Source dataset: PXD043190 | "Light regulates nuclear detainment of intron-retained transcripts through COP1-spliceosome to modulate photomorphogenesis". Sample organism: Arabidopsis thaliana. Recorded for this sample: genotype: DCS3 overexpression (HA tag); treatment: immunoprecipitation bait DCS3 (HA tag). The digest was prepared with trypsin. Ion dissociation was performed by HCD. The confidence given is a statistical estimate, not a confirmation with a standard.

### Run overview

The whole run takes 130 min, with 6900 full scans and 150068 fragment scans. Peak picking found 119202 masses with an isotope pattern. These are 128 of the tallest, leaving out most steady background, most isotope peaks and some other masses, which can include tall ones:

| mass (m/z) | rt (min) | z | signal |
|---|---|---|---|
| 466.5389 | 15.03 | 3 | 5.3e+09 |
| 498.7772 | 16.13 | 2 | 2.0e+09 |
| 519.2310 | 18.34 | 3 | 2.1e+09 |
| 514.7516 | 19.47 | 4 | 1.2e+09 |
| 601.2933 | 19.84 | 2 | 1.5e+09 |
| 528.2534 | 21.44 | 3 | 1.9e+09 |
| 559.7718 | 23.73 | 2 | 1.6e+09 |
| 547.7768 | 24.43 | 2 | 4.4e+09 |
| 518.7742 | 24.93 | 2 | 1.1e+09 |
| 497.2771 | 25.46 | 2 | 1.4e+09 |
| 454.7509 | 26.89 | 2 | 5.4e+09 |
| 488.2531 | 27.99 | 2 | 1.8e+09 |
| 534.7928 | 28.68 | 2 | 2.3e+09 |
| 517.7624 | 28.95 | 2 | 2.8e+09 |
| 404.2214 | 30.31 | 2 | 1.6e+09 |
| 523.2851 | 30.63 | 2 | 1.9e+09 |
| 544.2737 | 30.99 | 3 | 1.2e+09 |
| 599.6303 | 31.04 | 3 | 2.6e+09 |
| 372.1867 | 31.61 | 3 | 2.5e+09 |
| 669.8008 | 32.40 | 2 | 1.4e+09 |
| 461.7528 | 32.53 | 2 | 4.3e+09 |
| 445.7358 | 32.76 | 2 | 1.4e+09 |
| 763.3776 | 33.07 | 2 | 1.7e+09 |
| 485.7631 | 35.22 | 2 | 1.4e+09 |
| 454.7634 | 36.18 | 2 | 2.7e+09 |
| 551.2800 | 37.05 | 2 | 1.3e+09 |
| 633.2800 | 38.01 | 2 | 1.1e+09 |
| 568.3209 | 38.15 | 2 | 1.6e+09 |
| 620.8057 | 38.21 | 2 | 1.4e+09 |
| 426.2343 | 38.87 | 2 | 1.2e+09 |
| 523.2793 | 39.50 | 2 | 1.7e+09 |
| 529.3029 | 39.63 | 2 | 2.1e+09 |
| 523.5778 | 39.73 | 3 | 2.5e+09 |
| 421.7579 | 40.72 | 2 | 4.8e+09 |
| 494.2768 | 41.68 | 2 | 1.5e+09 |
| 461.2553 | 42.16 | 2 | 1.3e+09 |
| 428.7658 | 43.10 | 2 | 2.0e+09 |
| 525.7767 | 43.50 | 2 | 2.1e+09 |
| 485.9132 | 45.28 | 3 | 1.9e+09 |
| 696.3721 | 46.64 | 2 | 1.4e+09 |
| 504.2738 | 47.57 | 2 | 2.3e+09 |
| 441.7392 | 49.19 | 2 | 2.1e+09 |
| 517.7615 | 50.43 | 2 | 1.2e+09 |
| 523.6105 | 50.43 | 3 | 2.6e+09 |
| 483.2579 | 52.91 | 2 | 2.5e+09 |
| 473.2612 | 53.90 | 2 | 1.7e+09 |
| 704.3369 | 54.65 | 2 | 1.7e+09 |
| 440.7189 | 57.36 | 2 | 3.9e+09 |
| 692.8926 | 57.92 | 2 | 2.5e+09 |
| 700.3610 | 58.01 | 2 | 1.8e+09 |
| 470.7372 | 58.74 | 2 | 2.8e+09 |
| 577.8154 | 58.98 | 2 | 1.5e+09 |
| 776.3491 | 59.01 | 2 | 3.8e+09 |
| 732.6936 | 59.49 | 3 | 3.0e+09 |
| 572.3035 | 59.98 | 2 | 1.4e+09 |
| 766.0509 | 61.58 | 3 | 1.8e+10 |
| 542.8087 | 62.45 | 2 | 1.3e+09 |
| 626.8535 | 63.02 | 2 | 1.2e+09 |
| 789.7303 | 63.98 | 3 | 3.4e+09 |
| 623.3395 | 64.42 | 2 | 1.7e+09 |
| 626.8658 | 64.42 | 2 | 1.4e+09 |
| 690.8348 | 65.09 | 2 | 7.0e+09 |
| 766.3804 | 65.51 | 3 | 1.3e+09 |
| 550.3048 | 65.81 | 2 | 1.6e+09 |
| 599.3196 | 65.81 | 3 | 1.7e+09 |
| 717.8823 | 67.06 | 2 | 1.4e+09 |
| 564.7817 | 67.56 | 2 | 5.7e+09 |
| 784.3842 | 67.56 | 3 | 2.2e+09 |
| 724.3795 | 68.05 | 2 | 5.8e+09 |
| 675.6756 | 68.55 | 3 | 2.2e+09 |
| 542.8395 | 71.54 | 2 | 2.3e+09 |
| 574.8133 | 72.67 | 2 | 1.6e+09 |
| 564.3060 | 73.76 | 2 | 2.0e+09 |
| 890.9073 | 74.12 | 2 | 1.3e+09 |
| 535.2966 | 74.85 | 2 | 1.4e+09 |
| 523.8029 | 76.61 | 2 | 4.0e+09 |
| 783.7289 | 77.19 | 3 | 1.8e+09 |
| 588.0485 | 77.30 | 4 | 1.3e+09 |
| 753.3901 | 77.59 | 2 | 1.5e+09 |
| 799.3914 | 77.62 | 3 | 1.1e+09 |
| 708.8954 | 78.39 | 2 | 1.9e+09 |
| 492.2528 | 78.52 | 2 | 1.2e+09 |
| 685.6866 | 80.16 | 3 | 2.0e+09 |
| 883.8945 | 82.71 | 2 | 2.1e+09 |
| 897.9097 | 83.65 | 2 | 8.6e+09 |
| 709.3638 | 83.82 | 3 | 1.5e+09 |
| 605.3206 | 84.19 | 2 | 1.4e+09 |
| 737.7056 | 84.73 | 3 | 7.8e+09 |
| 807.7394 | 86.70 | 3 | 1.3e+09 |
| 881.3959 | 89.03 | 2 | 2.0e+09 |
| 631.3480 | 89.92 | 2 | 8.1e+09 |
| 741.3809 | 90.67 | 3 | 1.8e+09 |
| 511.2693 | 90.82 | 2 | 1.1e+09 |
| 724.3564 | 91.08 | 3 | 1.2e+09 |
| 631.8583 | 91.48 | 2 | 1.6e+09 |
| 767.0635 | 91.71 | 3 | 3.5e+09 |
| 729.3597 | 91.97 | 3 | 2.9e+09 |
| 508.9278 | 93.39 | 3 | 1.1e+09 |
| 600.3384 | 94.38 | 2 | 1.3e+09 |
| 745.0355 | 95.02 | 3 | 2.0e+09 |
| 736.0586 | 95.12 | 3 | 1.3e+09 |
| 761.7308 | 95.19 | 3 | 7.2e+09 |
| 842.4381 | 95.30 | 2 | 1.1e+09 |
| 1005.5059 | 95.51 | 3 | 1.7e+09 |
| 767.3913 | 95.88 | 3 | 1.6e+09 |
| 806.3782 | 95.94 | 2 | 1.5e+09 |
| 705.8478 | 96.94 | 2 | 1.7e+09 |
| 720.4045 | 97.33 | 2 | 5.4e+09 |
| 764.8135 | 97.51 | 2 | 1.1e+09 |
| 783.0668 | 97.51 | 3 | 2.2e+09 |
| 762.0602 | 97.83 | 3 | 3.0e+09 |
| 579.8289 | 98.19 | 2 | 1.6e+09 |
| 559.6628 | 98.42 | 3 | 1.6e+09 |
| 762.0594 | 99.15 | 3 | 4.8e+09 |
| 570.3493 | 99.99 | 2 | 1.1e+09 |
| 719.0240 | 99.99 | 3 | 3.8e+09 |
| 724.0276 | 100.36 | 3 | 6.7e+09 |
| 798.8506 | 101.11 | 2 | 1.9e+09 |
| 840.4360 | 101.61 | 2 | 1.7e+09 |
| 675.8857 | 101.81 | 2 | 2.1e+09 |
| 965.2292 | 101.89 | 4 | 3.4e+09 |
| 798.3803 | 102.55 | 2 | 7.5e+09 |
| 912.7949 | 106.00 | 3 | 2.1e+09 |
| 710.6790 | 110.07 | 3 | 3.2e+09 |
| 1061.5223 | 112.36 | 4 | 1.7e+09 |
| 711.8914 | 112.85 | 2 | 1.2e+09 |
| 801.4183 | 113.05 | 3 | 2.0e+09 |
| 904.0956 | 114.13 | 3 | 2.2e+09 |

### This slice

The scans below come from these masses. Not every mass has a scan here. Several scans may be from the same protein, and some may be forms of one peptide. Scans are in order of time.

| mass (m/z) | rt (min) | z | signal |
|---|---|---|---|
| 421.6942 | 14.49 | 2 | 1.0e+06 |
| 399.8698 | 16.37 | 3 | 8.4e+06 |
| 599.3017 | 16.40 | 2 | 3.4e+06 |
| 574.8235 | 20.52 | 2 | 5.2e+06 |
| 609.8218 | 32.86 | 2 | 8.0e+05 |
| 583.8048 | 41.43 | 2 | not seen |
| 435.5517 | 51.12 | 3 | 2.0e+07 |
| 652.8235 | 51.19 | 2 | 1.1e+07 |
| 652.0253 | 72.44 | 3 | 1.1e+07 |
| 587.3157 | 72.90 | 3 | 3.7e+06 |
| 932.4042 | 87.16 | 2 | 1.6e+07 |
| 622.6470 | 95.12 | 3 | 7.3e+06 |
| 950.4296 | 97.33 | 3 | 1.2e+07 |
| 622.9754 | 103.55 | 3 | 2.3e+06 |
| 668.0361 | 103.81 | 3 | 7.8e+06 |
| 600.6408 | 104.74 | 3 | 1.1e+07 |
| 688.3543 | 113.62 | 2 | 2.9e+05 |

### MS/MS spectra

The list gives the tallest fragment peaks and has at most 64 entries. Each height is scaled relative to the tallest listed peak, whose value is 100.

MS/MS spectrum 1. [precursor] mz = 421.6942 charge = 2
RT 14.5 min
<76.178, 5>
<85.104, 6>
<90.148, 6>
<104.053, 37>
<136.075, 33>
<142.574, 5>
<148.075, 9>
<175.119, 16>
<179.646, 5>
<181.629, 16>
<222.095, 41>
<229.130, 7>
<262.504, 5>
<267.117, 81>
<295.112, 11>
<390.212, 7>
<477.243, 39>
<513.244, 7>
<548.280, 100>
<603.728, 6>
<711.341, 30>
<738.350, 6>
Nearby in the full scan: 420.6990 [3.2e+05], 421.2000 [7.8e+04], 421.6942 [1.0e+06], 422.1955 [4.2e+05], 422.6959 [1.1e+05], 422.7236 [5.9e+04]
Annotation:
* 175.119 = y1+ +R
* 390.212 = y4+ +GSA
* 477.243 = y5+ +S
* 548.280 = y6+ +A
* 711.341 = y7+ +Y
* 295.112 = b2+ +MY
* 229.130 = y2-NH3+
* 267.117 = a2+
* 104.053 = Imm-M
* 136.075 = Imm-Y
Sequence: MYASGSAR
P(correct): 0.99
Protein: Serine/threonine-protein phosphatase BSL1 (BSL1, Q8L7U5)

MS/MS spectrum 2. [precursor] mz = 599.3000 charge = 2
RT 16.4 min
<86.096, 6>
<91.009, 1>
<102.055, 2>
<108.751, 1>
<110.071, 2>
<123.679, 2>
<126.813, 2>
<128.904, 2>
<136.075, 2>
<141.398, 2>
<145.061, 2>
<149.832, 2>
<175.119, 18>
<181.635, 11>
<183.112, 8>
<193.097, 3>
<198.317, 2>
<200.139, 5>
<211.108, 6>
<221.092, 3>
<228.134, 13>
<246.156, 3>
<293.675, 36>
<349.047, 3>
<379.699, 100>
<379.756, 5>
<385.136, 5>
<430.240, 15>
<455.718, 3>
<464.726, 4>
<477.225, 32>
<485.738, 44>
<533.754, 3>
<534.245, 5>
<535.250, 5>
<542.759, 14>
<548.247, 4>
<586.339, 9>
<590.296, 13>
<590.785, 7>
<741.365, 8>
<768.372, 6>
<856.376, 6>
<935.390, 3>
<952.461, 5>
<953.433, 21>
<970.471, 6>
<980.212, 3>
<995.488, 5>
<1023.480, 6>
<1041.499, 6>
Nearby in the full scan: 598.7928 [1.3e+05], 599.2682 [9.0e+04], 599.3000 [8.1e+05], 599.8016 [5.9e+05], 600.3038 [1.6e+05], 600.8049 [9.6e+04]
Annotation:
* 175.119 = y1+ +R
* 246.156 = y2+ +A
* 430.240 = y4+ +PS
* 586.339 = y5+ +R
* 293.675 = y5++
* 379.699 = y7++ +GD
* 970.471 = y9+ +PD
* 485.738 = y9++
* 542.759 = y10++ +N
* 228.134 = b2+ +LN
* 1023.480 = b10+
* 741.365 = y7-NH3+
* 477.225 = y9-NH3++
* 533.754 = y10-H2O++
* 534.245 = y10-NH3++
* 211.108 = b2-NH3+
* 200.139 = a2+
* 995.488 = a10+
* 590.296 = p-H2O++
* 590.785 = p-NH3++
* 385.136 = int PDGD
* 86.096 = Imm-L/I
Sequence: LNPDGDRPSAR
P(correct): 0.99
Protein: Serine/threonine-protein phosphatase BSL1 (BSL1, Q8L7U5)

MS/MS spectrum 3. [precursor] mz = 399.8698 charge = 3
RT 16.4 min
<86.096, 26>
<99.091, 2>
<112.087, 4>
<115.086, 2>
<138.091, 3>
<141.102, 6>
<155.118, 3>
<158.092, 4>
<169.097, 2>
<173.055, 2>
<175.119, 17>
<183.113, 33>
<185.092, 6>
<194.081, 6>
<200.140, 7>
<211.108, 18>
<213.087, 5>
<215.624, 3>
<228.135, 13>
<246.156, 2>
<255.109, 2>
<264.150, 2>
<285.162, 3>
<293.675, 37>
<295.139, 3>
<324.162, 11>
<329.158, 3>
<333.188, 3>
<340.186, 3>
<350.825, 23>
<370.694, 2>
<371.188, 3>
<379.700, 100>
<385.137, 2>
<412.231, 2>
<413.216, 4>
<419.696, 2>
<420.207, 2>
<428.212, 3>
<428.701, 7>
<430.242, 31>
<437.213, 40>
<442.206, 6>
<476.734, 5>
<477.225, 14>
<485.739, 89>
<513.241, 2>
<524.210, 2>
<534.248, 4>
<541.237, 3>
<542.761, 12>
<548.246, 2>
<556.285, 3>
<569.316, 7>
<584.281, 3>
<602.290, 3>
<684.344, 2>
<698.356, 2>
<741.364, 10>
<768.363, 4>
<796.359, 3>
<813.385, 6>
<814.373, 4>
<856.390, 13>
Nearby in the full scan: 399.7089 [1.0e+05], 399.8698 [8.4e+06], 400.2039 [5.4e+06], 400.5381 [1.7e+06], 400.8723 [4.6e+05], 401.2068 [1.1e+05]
Same neutral mass as scan 2, at another charge and at about the same time. The peaks in common include that scan's b2+, y1+, y2+, y4+, y5++, y7++, y9++ and y10++.
Annotation:
* 175.119 = y1+ +R
* 246.156 = y2+ +A
* 333.188 = y3+ +S
* 430.242 = y4+ +P
* 215.624 = y4++
* 293.675 = y5++ +R
* 379.700 = y7++ +GD
* 437.213 = y8++ +D
* 485.739 = y9++ +P
* 324.162 = y9+++
* 542.761 = y10++ +N
* 228.135 = b2+ +LN
* 768.363 = b7+
* 158.092 = y1-NH3+
* 412.231 = y4-H2O+
* 413.216 = y4-NH3+
* 569.316 = y5-NH3+
* 285.162 = y5-NH3++
* 684.344 = y6-NH3+
* 741.364 = y7-NH3+
* 370.694 = y7-H2O++
* 371.188 = y7-NH3++
* 856.390 = y8-NH3+
* 428.212 = y8-H2O++
* 428.701 = y8-NH3++
* 477.225 = y9-NH3++
* 534.248 = y10-NH3++
* 211.108 = b2-NH3+
* 200.140 = a2+
* 173.055 = int DG
* 185.092 = int PS
* 213.087 = int PD
* 329.158 = int GDR
* 385.137 = int PDGD
* 541.237 = int PDGDR
* 86.096 = Imm-L/I
* 112.087 = Imm-R-NH3
Sequence: LNPDGDRPSAR
P(correct): 0.99
Protein: Serine/threonine-protein phosphatase BSL1 (BSL1, Q8L7U5)

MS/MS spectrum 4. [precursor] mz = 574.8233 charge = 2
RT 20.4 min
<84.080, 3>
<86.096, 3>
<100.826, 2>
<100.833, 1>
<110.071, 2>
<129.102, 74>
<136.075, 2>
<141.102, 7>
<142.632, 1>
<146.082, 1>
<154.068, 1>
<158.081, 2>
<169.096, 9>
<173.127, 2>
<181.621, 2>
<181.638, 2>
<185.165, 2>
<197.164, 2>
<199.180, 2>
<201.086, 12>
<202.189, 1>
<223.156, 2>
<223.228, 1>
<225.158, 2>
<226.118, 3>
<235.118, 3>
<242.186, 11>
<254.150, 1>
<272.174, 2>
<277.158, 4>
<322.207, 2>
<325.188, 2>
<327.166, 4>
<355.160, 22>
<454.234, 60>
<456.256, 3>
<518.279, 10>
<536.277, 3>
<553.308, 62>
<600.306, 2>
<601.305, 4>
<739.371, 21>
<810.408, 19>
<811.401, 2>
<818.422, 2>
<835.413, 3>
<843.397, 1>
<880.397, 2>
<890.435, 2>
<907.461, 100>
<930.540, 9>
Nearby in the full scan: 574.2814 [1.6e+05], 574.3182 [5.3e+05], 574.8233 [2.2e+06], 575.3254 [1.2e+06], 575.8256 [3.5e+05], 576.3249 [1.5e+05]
Annotation:
* 272.174 = y2+ +PR
* 456.256 = y4+ +PS
* 553.308 = y5+ +P
* 277.158 = y5++
* 739.371 = y7+ +GE
* 810.408 = y8+ +A
* 907.461 = y9+ +P
* 454.234 = y9++
* 518.279 = y10++ +K
* 242.186 = b2+ +LK
* 536.277 = y5-NH3+
* 890.435 = y9-NH3+
* 225.158 = b2-NH3+
* 141.102 = int PA-CO
* 169.096 = int PA
* 226.118 = int PAG
* 355.160 = int PAGE
* 84.080 = Imm-K-NH3
* 86.096 = Imm-L/I
Sequence: LKPAGEPPSPR
P(correct): 0.99
Protein: Serine/threonine-protein phosphatase BSL1 (BSL1, Q8L7U5)

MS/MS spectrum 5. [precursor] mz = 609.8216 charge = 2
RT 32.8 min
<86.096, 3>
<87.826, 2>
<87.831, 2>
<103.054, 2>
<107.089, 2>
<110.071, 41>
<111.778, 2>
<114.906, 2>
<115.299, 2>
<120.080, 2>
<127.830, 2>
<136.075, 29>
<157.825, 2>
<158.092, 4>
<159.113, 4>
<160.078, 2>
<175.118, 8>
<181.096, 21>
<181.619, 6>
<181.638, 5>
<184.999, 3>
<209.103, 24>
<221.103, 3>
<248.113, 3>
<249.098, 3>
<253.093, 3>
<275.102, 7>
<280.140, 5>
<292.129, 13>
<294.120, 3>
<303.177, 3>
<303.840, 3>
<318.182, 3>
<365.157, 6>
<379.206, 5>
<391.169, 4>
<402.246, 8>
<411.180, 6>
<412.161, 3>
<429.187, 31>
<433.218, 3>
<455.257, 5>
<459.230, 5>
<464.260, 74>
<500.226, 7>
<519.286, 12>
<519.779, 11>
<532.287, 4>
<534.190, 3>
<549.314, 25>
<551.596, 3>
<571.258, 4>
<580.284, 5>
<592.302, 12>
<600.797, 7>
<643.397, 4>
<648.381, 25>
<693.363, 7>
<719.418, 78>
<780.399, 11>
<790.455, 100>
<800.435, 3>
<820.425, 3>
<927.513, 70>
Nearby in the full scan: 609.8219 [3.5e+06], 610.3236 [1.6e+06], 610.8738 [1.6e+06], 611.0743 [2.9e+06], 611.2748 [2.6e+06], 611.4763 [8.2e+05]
Annotation:
* 175.118 = y1+ +R
* 303.177 = y3+ +GA
* 402.246 = y4+ +V
* 549.314 = y5+ +F
* 648.381 = y6+ +V
* 719.418 = y7+ +A
* 790.455 = y8+ +A
* 927.513 = y9+ +H
* 464.260 = y9++
* 292.129 = b2+ +YQ
* 429.187 = b3+ +H
* 500.226 = b4+ +A
* 571.258 = b5+ +A
* 158.092 = y1-NH3+
* 532.287 = y5-NH3+
* 519.779 = y10-NH3++
* 275.102 = b2-NH3+
* 411.180 = b3-H2O+
* 412.161 = b3-NH3+
* 209.103 = int HA
* 280.140 = int HAA
* 318.182 = int AVF
* 379.206 = int HAAV
* 110.071 = Imm-H
* 120.080 = Imm-F
* 136.075 = Imm-Y
Sequence: YQHAAVFVGAR
P(correct): 0.99
Protein: Serine/threonine-protein phosphatase BSL1 (BSL1, Q8L7U5)

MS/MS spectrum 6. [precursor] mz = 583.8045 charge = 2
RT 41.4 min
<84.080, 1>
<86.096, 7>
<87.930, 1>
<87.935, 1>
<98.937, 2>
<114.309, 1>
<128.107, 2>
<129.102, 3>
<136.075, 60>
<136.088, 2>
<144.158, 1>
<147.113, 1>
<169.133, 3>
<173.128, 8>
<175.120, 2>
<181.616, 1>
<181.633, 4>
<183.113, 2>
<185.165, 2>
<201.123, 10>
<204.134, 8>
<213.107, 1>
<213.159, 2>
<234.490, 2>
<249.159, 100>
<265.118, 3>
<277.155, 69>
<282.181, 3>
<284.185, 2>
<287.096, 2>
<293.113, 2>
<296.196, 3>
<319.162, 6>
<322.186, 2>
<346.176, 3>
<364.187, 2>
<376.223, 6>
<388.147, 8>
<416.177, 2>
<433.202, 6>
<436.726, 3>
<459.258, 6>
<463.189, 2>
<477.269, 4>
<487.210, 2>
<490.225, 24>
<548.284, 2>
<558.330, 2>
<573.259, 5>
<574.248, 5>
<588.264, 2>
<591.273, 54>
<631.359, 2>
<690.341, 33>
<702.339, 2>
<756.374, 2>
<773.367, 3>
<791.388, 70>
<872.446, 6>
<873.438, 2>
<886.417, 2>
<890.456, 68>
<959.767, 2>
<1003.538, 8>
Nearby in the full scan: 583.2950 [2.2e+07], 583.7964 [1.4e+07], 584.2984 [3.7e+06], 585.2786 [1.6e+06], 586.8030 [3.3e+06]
Annotation:
* 147.113 = y1+ +K
* 204.134 = y2+ +G
* 319.162 = y3+ +D
* 433.202 = y4+ +N
* 490.225 = y5+ +G
* 591.273 = y6+ +T
* 690.341 = y7+ +V
* 791.388 = y8+ +T
* 890.456 = y9+ +V
* 1003.538 = y10+ +L
* 277.155 = b2+ +YL
* 376.223 = b3+ +V
* 477.269 = b4+ +T
* 129.102 = y1-H2O+
* 416.177 = y4-NH3+
* 573.259 = y6-H2O+
* 574.248 = y6-NH3+
* 872.446 = y9-H2O+
* 873.438 = y9-NH3+
* 436.726 = y9-H2O++
* 459.258 = b4-H2O+
* 558.330 = b5-H2O+
* 249.159 = a2+
* 173.128 = int VT-CO
* 183.113 = int VT-H2O
* 185.165 = int LV-CO
* 201.123 = int VT
* 213.159 = int LV
* 287.096 = int GND
* 388.147 = int TGND
* 84.080 = Imm-K-NH3
* 86.096 = Imm-L/I
* 136.075 = Imm-Y
Sequence: YLVTVTGNDGK
P(correct): 0.99
Protein: Serine/threonine-protein phosphatase BSL1 (BSL1, Q8L7U5)

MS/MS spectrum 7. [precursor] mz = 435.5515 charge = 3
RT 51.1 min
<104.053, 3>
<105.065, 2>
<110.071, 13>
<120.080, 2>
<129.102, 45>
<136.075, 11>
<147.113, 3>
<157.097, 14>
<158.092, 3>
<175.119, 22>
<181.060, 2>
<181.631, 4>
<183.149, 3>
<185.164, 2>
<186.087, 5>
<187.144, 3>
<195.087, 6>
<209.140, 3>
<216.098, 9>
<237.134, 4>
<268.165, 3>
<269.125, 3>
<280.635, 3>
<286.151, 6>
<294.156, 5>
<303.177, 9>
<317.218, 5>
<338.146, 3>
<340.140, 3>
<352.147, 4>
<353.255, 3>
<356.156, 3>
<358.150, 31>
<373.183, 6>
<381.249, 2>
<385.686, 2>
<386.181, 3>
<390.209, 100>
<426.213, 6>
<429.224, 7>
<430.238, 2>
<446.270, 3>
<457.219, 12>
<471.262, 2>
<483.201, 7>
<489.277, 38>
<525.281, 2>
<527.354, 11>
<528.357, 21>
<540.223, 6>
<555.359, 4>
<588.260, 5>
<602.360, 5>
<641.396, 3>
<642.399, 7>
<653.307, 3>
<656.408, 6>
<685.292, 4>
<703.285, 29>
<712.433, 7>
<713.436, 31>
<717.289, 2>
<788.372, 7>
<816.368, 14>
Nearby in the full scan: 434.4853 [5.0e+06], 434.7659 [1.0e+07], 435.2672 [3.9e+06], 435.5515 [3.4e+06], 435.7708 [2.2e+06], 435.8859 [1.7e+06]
Annotation:
* 175.119 = y1+ +R
* 303.177 = y2+ +Q
* 390.209 = y3+ +S
* 489.277 = y4+ +V
* 602.360 = y5+ +L
* 358.150 = b3+ +YGH
* 457.219 = b4+ +V
* 588.260 = b5+ +M
* 703.285 = b6+ +D
* 352.147 = b6++
* 816.368 = b7+ +L
* 158.092 = y1-NH3+
* 286.151 = y2-NH3+
* 373.183 = y3-NH3+
* 471.262 = y4-H2O+
* 340.140 = b3-H2O+
* 429.224 = a4+
* 788.372 = a7+
* 195.087 = int GH
* 209.140 = int HV-CO
* 216.098 = int SQ
* 237.134 = int HV
* 294.156 = int GHV
* 483.201 = int HVMD
* 104.053 = Imm-M
* 110.071 = Imm-H
* 136.075 = Imm-Y
Sequence: YGHVMDLVSQR
P(correct): 0.99
Protein: Serine/threonine-protein phosphatase BSL1 (BSL1, Q8L7U5)
Likely also present: GVANPLGIK/2 at m/z 434.77, with y1+ 147.113, b2+ 157.097, y3+ 317.218, y5+ 527.354, y6+ 641.396, y7+ 712.433

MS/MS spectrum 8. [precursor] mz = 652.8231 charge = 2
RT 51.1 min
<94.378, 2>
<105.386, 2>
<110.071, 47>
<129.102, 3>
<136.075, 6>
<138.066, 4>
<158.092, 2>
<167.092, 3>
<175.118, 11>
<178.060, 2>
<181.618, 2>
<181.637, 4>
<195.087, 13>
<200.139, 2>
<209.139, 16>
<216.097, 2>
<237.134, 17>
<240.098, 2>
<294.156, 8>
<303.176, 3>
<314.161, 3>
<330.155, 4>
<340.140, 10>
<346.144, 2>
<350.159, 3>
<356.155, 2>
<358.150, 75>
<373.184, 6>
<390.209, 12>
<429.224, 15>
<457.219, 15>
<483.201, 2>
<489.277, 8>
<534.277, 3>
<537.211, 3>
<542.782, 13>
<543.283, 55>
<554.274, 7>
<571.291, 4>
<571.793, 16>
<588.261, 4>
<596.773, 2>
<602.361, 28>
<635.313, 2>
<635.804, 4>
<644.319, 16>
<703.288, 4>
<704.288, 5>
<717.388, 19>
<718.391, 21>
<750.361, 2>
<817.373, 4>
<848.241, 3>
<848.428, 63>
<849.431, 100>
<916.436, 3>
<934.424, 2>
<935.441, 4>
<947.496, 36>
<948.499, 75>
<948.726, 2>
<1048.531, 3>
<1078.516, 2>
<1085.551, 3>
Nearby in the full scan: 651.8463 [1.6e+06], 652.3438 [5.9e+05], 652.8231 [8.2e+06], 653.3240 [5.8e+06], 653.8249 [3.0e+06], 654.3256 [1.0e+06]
Same neutral mass as scan 7, in a different charge state and at about the same time. Shared peaks include that scan's b4+, b5+, b6+, y1+, y2+, y3+, y4+ and y5+.
Annotation:
* 175.118 = y1+ +R
* 303.176 = y2+ +Q
* 390.209 = y3+ +S
* 489.277 = y4+ +V
* 602.361 = y5+ +L
* 717.388 = y6+ +D
* 848.428 = y7+ +M
* 947.496 = y8+ +V
* 542.782 = y9++ +H
* 571.291 = y10++ +G
* 358.150 = b3+ +YGH
* 457.219 = b4+ +V
* 588.261 = b5+ +M
* 703.288 = b6+ +D
* 158.092 = y1-NH3+
* 373.184 = y3-NH3+
* 340.140 = b3-H2O+
* 330.155 = a3+
* 429.224 = a4+
* 167.092 = int GH-CO
* 195.087 = int GH
* 209.139 = int HV-CO
* 216.097 = int SQ
* 237.134 = int HV
* 294.156 = int GHV
* 346.144 = int VMD
* 483.201 = int HVMD
* 110.071 = Imm-H
* 136.075 = Imm-Y
Sequence: YGHVMDLVSQR
P(correct): 0.99
Protein: Serine/threonine-protein phosphatase BSL1 (BSL1, Q8L7U5)

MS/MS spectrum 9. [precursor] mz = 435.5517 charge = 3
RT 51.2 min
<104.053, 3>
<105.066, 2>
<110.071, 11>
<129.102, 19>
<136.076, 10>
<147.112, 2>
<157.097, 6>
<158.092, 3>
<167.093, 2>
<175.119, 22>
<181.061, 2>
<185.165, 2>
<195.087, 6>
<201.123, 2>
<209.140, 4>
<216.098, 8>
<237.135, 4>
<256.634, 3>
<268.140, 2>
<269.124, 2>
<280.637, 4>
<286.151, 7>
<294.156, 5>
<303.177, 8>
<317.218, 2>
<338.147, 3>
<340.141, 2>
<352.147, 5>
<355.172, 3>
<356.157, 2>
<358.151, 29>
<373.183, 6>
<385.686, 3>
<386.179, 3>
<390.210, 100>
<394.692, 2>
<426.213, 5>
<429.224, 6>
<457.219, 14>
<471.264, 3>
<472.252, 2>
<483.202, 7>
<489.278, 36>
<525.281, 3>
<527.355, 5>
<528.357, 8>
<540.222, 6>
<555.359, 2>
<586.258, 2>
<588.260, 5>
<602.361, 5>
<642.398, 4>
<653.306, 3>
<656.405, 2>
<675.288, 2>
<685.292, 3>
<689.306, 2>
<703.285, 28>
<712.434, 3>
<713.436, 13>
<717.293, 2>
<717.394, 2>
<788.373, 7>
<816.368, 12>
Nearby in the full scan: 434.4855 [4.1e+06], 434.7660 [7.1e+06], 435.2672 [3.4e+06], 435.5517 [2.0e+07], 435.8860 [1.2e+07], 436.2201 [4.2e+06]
The same precursor as scan 7 and at about the same time. Recurring here: scan 7's b6+, b6++, b7+, y1+, y2+, y3+, y4+ and y5+.
Annotation:
* 175.119 = y1+ +R
* 303.177 = y2+ +Q
* 390.210 = y3+ +S
* 489.278 = y4+ +V
* 602.361 = y5+ +L
* 717.394 = y6+ +D
* 358.151 = b3+ +YGH
* 457.219 = b4+ +V
* 588.260 = b5+ +M
* 703.285 = b6+ +D
* 352.147 = b6++
* 816.368 = b7+ +L
* 158.092 = y1-NH3+
* 286.151 = y2-NH3+
* 373.183 = y3-NH3+
* 471.264 = y4-H2O+
* 472.252 = y4-NH3+
* 340.141 = b3-H2O+
* 429.224 = a4+
* 675.288 = a6+
* 788.373 = a7+
* 167.093 = int GH-CO
* 195.087 = int GH
* 209.140 = int HV-CO
* 216.098 = int SQ
* 237.135 = int HV
* 294.156 = int GHV
* 483.202 = int HVMD
* 104.053 = Imm-M
* 110.071 = Imm-H
* 136.076 = Imm-Y
Sequence: YGHVMDLVSQR
P(correct): 0.99
Protein: Serine/threonine-protein phosphatase BSL1 (BSL1, Q8L7U5)

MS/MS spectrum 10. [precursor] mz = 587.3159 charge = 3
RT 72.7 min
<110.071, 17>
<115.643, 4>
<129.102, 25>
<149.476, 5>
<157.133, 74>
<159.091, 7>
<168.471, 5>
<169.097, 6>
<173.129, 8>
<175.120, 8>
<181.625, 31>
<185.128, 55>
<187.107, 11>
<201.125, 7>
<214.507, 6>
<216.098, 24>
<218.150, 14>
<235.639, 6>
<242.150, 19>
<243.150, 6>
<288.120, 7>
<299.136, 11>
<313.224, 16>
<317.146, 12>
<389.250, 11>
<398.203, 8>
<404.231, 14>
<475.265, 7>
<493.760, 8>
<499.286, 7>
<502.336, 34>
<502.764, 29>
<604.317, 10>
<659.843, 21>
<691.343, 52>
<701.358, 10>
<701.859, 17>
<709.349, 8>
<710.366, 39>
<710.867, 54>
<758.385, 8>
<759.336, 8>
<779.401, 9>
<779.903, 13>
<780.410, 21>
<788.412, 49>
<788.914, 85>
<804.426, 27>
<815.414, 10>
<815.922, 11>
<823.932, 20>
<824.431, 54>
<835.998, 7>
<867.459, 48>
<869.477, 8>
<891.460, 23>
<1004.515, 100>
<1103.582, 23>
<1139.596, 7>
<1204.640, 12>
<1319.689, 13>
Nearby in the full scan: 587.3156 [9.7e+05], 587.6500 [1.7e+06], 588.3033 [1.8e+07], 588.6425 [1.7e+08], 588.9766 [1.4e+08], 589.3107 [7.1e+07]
Annotation:
* 175.120 = y1+ +R
* 389.250 = y3+ +LT
* 502.336 = y4+ +I
* 867.459 = y7+ +SYD
* 1004.515 = y8+ +H
* 502.764 = y8++
* 1103.582 = y9+ +V
* 1204.640 = y10+ +T
* 659.843 = y11++ +N
* 710.366 = y12++ +T
* 788.412 = y14++ +GV
* 823.932 = y15++ +A
* 185.128 = b2+ +LA
* 242.150 = b3+ +G
* 493.760 = y8-H2O++
* 701.358 = y12-H2O++
* 701.859 = y12-NH3++
* 779.401 = y14-H2O++
* 779.903 = y14-NH3++
* 815.414 = y15-NH3++
* 157.133 = a2+
* 173.129 = int VT-CO
* 201.125 = int VT
* 216.098 = int TN
* 299.136 = int TNT-H2O
* 317.146 = int TNT
* 110.071 = Imm-H
* 710.867 = y12++ 13C
* 780.410 = y14-NH3++ 13C
* 788.914 = y14++ 13C
* 815.922 = y15-NH3++ 13C
Sequence: LAGVTNTVHSYDILTR
P(correct): 0.99
Protein: Serine/threonine-protein phosphatase BSL1 (BSL1, Q8L7U5)
Likely also present: VSAGLAENQSLSEAWAK/3 at m/z 587.63, with b2+ 187.107, y2+ 218.150, y3+ 404.231, y4+ 475.265, b6+ 499.286, y6+ 691.343, y7+ 804.426, y8+ 891.460

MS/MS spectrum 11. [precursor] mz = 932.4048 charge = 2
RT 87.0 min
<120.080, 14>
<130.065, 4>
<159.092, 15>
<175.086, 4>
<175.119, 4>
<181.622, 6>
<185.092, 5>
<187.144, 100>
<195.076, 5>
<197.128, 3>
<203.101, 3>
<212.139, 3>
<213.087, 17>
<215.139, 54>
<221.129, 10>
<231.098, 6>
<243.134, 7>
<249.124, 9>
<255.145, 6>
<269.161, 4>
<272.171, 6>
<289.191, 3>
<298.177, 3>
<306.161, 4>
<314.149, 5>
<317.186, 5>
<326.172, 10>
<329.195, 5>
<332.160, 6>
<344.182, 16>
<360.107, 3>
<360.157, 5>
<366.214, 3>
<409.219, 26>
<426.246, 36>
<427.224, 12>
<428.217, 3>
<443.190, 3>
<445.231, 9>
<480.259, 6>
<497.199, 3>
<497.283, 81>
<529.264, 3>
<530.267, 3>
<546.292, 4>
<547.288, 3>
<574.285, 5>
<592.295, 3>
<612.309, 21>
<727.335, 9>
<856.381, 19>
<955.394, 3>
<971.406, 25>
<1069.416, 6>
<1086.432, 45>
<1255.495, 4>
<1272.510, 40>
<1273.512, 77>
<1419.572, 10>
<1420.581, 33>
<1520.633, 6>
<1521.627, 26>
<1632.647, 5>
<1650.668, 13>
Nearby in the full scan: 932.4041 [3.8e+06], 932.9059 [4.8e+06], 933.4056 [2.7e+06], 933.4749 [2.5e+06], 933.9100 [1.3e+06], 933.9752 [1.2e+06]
Annotation:
* 175.119 = y1+ +R
* 272.171 = y2+ +P
* 329.195 = y3+ +G
* 426.246 = y4+ +P
* 497.283 = y5+ +A
* 612.309 = y6+ +D
* 727.335 = y7+ +D
* 856.381 = y8+ +E
* 971.406 = y9+ +D
* 1086.432 = y10+ +D
* 1272.510 = y11+ +W
* 1419.572 = y12+ +F
* 1520.633 = y13+ +T
* 215.139 = b2+ +TL
* 344.182 = b3+ +E
* 445.231 = b4+ +T
* 592.295 = b5+ +F
* 255.145 = y2-NH3+
* 409.219 = y4-NH3+
* 480.259 = y5-NH3+
* 1069.416 = y10-NH3+
* 1255.495 = y11-NH3+
* 1632.647 = y14-NH3+
* 197.128 = b2-H2O+
* 326.172 = b3-H2O+
* 427.224 = b4-H2O+
* 574.285 = b5-H2O+
* 187.144 = a2+
* 203.101 = int ET-CO
* 213.087 = int ET-H2O
* 221.129 = int TF-CO
* 231.098 = int ET
* 243.134 = int LE
* 249.124 = int TF
* 360.107 = int DDE
* 120.080 = Imm-F
* 159.092 = Imm-W
Sequence: TLETFWDDEDDAPGPR
P(correct): 0.99
Protein: Serine/threonine-protein phosphatase BSL1 (BSL1, Q8L7U5)

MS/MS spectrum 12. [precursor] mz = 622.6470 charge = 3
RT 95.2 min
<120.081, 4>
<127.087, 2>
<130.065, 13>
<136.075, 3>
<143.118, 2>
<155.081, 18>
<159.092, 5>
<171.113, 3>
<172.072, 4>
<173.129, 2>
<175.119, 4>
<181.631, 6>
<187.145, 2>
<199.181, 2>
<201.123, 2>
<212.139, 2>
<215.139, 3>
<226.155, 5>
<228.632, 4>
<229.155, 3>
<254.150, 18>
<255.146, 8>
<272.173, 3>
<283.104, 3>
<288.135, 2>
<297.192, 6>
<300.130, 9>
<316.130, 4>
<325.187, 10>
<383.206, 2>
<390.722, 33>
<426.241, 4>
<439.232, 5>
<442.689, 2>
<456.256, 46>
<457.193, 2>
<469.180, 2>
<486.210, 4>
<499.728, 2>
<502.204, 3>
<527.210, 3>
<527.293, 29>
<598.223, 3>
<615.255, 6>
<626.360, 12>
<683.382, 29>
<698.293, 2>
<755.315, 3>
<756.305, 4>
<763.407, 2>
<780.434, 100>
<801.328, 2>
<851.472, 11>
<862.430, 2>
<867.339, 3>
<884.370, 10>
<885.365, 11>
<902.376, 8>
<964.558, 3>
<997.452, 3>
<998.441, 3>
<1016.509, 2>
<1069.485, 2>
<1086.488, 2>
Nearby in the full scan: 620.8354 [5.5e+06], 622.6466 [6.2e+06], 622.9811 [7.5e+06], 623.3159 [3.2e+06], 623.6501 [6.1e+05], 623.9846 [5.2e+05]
Annotation:
* 175.119 = y1+ +R
* 272.173 = y2+ +P
* 456.256 = y4+ +PS
* 228.632 = y4++
* 527.293 = y5+ +A
* 626.360 = y6+ +V
* 683.382 = y7+ +G
* 780.434 = y8+ +P
* 390.722 = y8++
* 851.472 = y9+ +A
* 426.241 = y9++
* 964.558 = y10+ +L
* 172.072 = b2+ +NG
* 300.130 = b3+ +Q
* 486.210 = b4+ +W
* 615.255 = b5+ +E
* 801.328 = b6+ +W
* 902.376 = b7+ +T
* 255.146 = y2-NH3+
* 439.232 = y4-NH3+
* 763.407 = y8-NH3+
* 283.104 = b3-NH3+
* 469.180 = b4-NH3+
* 598.223 = b5-NH3+
* 884.370 = b7-H2O+
* 997.452 = b8-H2O+
* 998.441 = b8-NH3+
* 127.087 = int PG-CO
* 143.118 = int VA-CO
* 155.081 = int PG
* 171.113 = int VA
* 187.145 = int TL-CO
* 215.139 = int TL
* 254.150 = int PGV
* 288.135 = int WT
* 316.130 = int WE
* 325.187 = int APGV
* 159.092 = Imm-W
Sequence: NGQWEWTLAPGVAPSPR
P(correct): 0.99
Protein: Serine/threonine-protein phosphatase BSL1 (BSL1, Q8L7U5)

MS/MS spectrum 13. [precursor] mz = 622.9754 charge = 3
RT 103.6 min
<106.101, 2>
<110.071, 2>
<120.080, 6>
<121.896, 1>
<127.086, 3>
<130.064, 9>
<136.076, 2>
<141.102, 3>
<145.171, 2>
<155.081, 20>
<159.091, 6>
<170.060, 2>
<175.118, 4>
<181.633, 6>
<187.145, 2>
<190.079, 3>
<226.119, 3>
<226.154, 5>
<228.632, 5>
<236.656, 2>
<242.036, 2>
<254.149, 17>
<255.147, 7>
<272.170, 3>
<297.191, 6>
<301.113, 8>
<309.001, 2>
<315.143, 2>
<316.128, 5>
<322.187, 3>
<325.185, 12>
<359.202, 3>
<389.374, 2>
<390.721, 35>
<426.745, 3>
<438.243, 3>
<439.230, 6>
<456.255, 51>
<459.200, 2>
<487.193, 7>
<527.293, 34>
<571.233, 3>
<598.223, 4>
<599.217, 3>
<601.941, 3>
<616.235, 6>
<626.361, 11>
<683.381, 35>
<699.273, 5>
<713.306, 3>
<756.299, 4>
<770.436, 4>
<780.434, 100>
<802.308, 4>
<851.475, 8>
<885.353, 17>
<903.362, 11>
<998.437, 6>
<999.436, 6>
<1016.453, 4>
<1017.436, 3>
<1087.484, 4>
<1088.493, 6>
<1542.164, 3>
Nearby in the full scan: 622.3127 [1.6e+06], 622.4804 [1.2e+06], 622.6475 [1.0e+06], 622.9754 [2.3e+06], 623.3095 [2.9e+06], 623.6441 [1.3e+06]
Against scan 12, the neutral mass is about 0.99 Da heavier. Recurring here: that scan's y4+, y4++, y5+, y6+, y7+, y8+, y8++ and y9+. Shifted by that mass: that scan's b3+ to 301.113, b4+ to 487.193, b5+ to 616.235, b6+ to 802.308, b7+ to 903.362.
Annotation:
* 175.118 = y1+ +R
* 272.170 = y2+ +P
* 359.202 = y3+ +S
* 456.255 = y4+ +P
* 228.632 = y4++
* 527.293 = y5+ +A
* 626.361 = y6+ +V
* 683.381 = y7+ +G
* 780.434 = y8+ +P
* 390.721 = y8++
* 851.475 = y9+ +A
* 301.113 = b3+ +N(deam)GQ
* 487.193 = b4+ +W
* 616.235 = b5+ +E
* 802.308 = b6+ +W
* 903.362 = b7+ +T
* 1016.453 = b8+ +L
* 1087.484 = b9+ +A
* 255.147 = y2-NH3+
* 438.243 = y4-H2O+
* 439.230 = y4-NH3+
* 598.223 = b5-H2O+
* 885.353 = b7-H2O+
* 998.437 = b8-H2O+
* 459.200 = a4+
* 127.086 = int PG-CO
* 155.081 = int PG
* 226.119 = int APG
* 254.149 = int PGV
* 315.143 = int QW
* 316.128 = int WE
* 325.185 = int APGV
* 159.091 = Imm-W
* 999.436 = b8-H2O+ 13C
Sequence: N(deam)GQWEWTLAPGVAPSPR
P(correct): 0.98
Protein: Serine/threonine-protein phosphatase BSL1 (BSL1, Q8L7U5)

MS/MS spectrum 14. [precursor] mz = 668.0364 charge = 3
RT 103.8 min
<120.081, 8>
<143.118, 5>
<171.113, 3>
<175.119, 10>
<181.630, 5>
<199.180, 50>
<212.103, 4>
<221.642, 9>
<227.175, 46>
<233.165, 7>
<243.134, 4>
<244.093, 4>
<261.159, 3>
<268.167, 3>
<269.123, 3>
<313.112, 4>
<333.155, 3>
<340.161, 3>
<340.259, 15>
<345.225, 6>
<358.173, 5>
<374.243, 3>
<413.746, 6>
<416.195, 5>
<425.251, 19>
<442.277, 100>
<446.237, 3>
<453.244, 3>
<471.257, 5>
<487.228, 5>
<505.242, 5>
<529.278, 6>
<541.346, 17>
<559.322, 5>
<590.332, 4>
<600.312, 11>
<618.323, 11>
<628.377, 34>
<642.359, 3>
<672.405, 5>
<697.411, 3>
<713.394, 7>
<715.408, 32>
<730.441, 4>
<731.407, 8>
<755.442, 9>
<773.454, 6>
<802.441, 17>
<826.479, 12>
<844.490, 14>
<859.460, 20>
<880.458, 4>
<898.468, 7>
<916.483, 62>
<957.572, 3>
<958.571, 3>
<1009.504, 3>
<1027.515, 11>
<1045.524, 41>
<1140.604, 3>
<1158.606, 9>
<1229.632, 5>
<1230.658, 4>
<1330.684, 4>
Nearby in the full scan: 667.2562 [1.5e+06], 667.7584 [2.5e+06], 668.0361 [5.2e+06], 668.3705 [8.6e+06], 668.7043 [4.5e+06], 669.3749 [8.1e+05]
Annotation:
* 175.119 = y1+ +R
* 345.225 = y3+ +GI
* 442.277 = y4+ +P
* 221.642 = y4++
* 541.346 = y5+ +V
* 628.377 = y6+ +S
* 715.408 = y7+ +S
* 802.441 = y8+ +S
* 859.460 = y9+ +G
* 916.483 = y10+ +G
* 1045.524 = y11+ +E
* 1158.606 = y12+ +I
* 1229.632 = y13+ +A
* 1330.684 = y14+ +T
* 227.175 = b2+ +LI
* 340.259 = b3+ +L
* 672.405 = b7+
* 773.454 = b8+ +T
* 844.490 = b9+ +A
* 957.572 = b10+ +I
* 425.251 = y4-NH3+
* 898.468 = y10-H2O+
* 1027.515 = y11-H2O+
* 1140.604 = y12-H2O+
* 755.442 = b8-H2O+
* 826.479 = b9-H2O+
* 199.180 = a2+
* 143.118 = int GI-CO
* 171.113 = int GI
* 233.165 = int LF-CO
* 243.134 = int IE
* 244.093 = int EGG
* 261.159 = int LF
* 268.167 = int PGI
* 333.155 = int FGGA
* 374.243 = int ILF
* 120.081 = Imm-F
* 958.571 = b10+ 13C
Sequence: LILFGGATAIEGGSSSVPGIR
P(correct): 0.99
Protein: Serine/threonine-protein phosphatase BSL1 (BSL1, Q8L7U5)

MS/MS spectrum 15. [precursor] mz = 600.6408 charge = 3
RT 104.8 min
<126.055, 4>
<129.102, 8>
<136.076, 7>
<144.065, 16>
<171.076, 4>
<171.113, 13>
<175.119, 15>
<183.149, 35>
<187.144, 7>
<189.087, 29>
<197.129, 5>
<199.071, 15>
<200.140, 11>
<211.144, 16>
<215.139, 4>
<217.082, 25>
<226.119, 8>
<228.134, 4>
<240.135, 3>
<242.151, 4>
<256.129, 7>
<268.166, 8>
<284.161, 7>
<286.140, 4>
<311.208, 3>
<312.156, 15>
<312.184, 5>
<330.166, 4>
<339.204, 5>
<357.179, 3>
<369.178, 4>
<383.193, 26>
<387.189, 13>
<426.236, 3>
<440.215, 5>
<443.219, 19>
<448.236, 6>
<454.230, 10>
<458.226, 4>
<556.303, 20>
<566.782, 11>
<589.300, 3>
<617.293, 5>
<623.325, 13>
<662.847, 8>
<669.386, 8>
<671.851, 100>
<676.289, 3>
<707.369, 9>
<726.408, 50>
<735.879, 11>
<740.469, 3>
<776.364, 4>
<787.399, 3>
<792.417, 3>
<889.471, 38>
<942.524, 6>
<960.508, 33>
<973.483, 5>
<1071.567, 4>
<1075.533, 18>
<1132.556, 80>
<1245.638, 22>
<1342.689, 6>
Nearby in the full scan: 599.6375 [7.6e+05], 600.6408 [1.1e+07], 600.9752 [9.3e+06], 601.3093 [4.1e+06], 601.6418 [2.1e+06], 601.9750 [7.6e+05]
Annotation:
* 175.119 = y1+ +R
* 443.219 = y3+ +MH
* 556.303 = y4+ +L
* 669.386 = y5+ +L
* 726.408 = y6+ +G
* 889.471 = y7+ +Y
* 960.508 = y8+ +A
* 1075.533 = y9+ +D
* 1132.556 = y10+ +G
* 566.782 = y10++
* 1245.638 = y11+ +L
* 623.325 = y11++
* 1342.689 = y12+ +P
* 671.851 = y12++
* 707.369 = y13++ +A
* 735.879 = y14++ +G
* 792.417 = y15++ +L
* 217.082 = b2+ +DT
* 330.166 = b3+ +L
* 387.189 = b4+ +G
* 458.226 = b5+ +A
* 662.847 = y12-H2O++
* 199.071 = b2-H2O+
* 312.156 = b3-H2O+
* 369.178 = b4-H2O+
* 440.215 = b5-H2O+
* 189.087 = a2+
* 171.113 = int LG
* 183.149 = int PL-CO
* 187.144 = int TL-CO
* 197.129 = int TL-H2O
* 211.144 = int PL
* 215.139 = int TL
* 226.119 = int GAP
* 242.151 = int LGA
* 268.166 = int PLG
* 286.140 = int LGD
* 339.204 = int LGAP
* 357.179 = int LGDA
* 383.193 = int PLGD
* 454.230 = int PLGDA
* 617.293 = int PLGDAY
* 136.076 = Imm-Y
Sequence: DTLGAPLGDAYGLLMHR
P(correct): 0.99
Protein: Serine/threonine-protein phosphatase BSL1 (BSL1, Q8L7U5)

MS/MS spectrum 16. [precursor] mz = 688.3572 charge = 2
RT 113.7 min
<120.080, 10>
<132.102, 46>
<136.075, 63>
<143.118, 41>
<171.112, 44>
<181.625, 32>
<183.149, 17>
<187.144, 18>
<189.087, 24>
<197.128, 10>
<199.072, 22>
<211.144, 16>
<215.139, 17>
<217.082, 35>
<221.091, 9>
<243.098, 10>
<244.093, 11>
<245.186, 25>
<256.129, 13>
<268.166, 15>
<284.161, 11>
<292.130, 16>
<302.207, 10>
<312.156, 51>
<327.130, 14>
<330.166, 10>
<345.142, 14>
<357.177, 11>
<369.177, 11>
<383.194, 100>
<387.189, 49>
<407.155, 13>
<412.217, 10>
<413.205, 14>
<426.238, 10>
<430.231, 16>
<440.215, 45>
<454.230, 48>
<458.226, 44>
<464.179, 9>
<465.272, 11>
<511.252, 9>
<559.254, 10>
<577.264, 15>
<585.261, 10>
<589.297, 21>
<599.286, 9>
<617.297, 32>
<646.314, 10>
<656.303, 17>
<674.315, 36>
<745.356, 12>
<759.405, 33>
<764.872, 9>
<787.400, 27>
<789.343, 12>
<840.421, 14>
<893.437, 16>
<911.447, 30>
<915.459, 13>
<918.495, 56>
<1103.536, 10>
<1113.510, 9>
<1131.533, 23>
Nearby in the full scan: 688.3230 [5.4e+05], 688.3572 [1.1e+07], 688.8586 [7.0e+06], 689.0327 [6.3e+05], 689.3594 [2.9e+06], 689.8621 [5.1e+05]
Against scan 15, the neutral mass is about 424.20 Da lighter. Recurring here: that scan's b2+, b3+, b4+ and b5+. Shifted by that mass: scan 15's y4+ to 132.102 (y1+ here), y5+ to 245.186 (y2+ here), y6+ to 302.207 (y3+ here), y7+ to 465.272 (y4+ here), y12+ to 918.495 (y9+ here).
Annotation:
* 132.102 = y1+ +L
* 245.186 = y2+ +L
* 302.207 = y3+ +G
* 465.272 = y4+ +Y
* 918.495 = y9+
* 217.082 = b2+ +DT
* 330.166 = b3+ +L
* 387.189 = b4+ +G
* 458.226 = b5+ +A
* 911.447 = b10+
* 1131.533 = b12+ +YG
* 199.072 = b2-H2O+
* 312.156 = b3-H2O+
* 369.177 = b4-H2O+
* 440.215 = b5-H2O+
* 893.437 = b10-H2O+
* 1113.510 = b12-H2O+
* 189.087 = a2+
* 430.231 = a5+
* 1103.536 = a12+
* 143.118 = int LG-CO
* 171.112 = int LG
* 183.149 = int PL-CO
* 187.144 = int TL-CO
* 197.128 = int TL-H2O
* 211.144 = int PL
* 215.139 = int TL
* 221.091 = int YG
* 244.093 = int GDA
* 268.166 = int PLG
* 292.130 = int AYG
* 357.177 = int LGDA
* 383.194 = int PLGD
* 407.155 = int GDAY
* 454.230 = int PLGDA
* 617.297 = int PLGDAY
* 136.075 = Imm-Y
Sequence: DTLGAPLGDAYGLL
P(correct): 0.99
Protein: Serine/threonine-protein phosphatase BSL1 (BSL1, Q8L7U5)

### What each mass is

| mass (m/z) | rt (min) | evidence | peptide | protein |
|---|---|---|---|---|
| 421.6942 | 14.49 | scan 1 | MYASGSAR | BSL1 |
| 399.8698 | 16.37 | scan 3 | LNPDGDRPSAR | BSL1 |
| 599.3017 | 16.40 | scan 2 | LNPDGDRPSAR | BSL1 |
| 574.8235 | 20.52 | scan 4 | LKPAGEPPSPR | BSL1 |
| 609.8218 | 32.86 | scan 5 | YQHAAVFVGAR | BSL1 |
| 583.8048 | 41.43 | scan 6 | YLVTVTGNDGK | BSL1 |
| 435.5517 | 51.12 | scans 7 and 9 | YGHVMDLVSQR | BSL1 |
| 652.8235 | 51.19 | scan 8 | YGHVMDLVSQR | BSL1 |
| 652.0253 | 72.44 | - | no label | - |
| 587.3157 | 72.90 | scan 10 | LAGVTNTVHSYDILTR | BSL1 |
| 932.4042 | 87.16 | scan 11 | TLETFWDDEDDAPGPR | BSL1 |
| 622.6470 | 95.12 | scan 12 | NGQWEWTLAPGVAPSPR | BSL1 |
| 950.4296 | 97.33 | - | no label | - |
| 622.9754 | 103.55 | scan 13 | N(deam)GQWEWTLAPGVAPSPR | BSL1 |
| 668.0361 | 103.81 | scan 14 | LILFGGATAIEGGSSSVPGIR | BSL1 |
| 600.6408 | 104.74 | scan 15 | DTLGAPLGDAYGLLMHR | BSL1 |
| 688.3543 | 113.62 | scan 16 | DTLGAPLGDAYGLL | BSL1 |

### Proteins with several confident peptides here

- Scans 1, 2, 3, 4, 5, 6, 7, 8, 9, 10, 11, 12, 13, 14, 15 and 16: 12 peptides of Serine/threonine-protein phosphatase BSL1 (BSL1, Q8L7U5). These scans cover residues 15-30, 48-84, 89-99, 153-174, 195-213 and 225-269 of its 881 residues.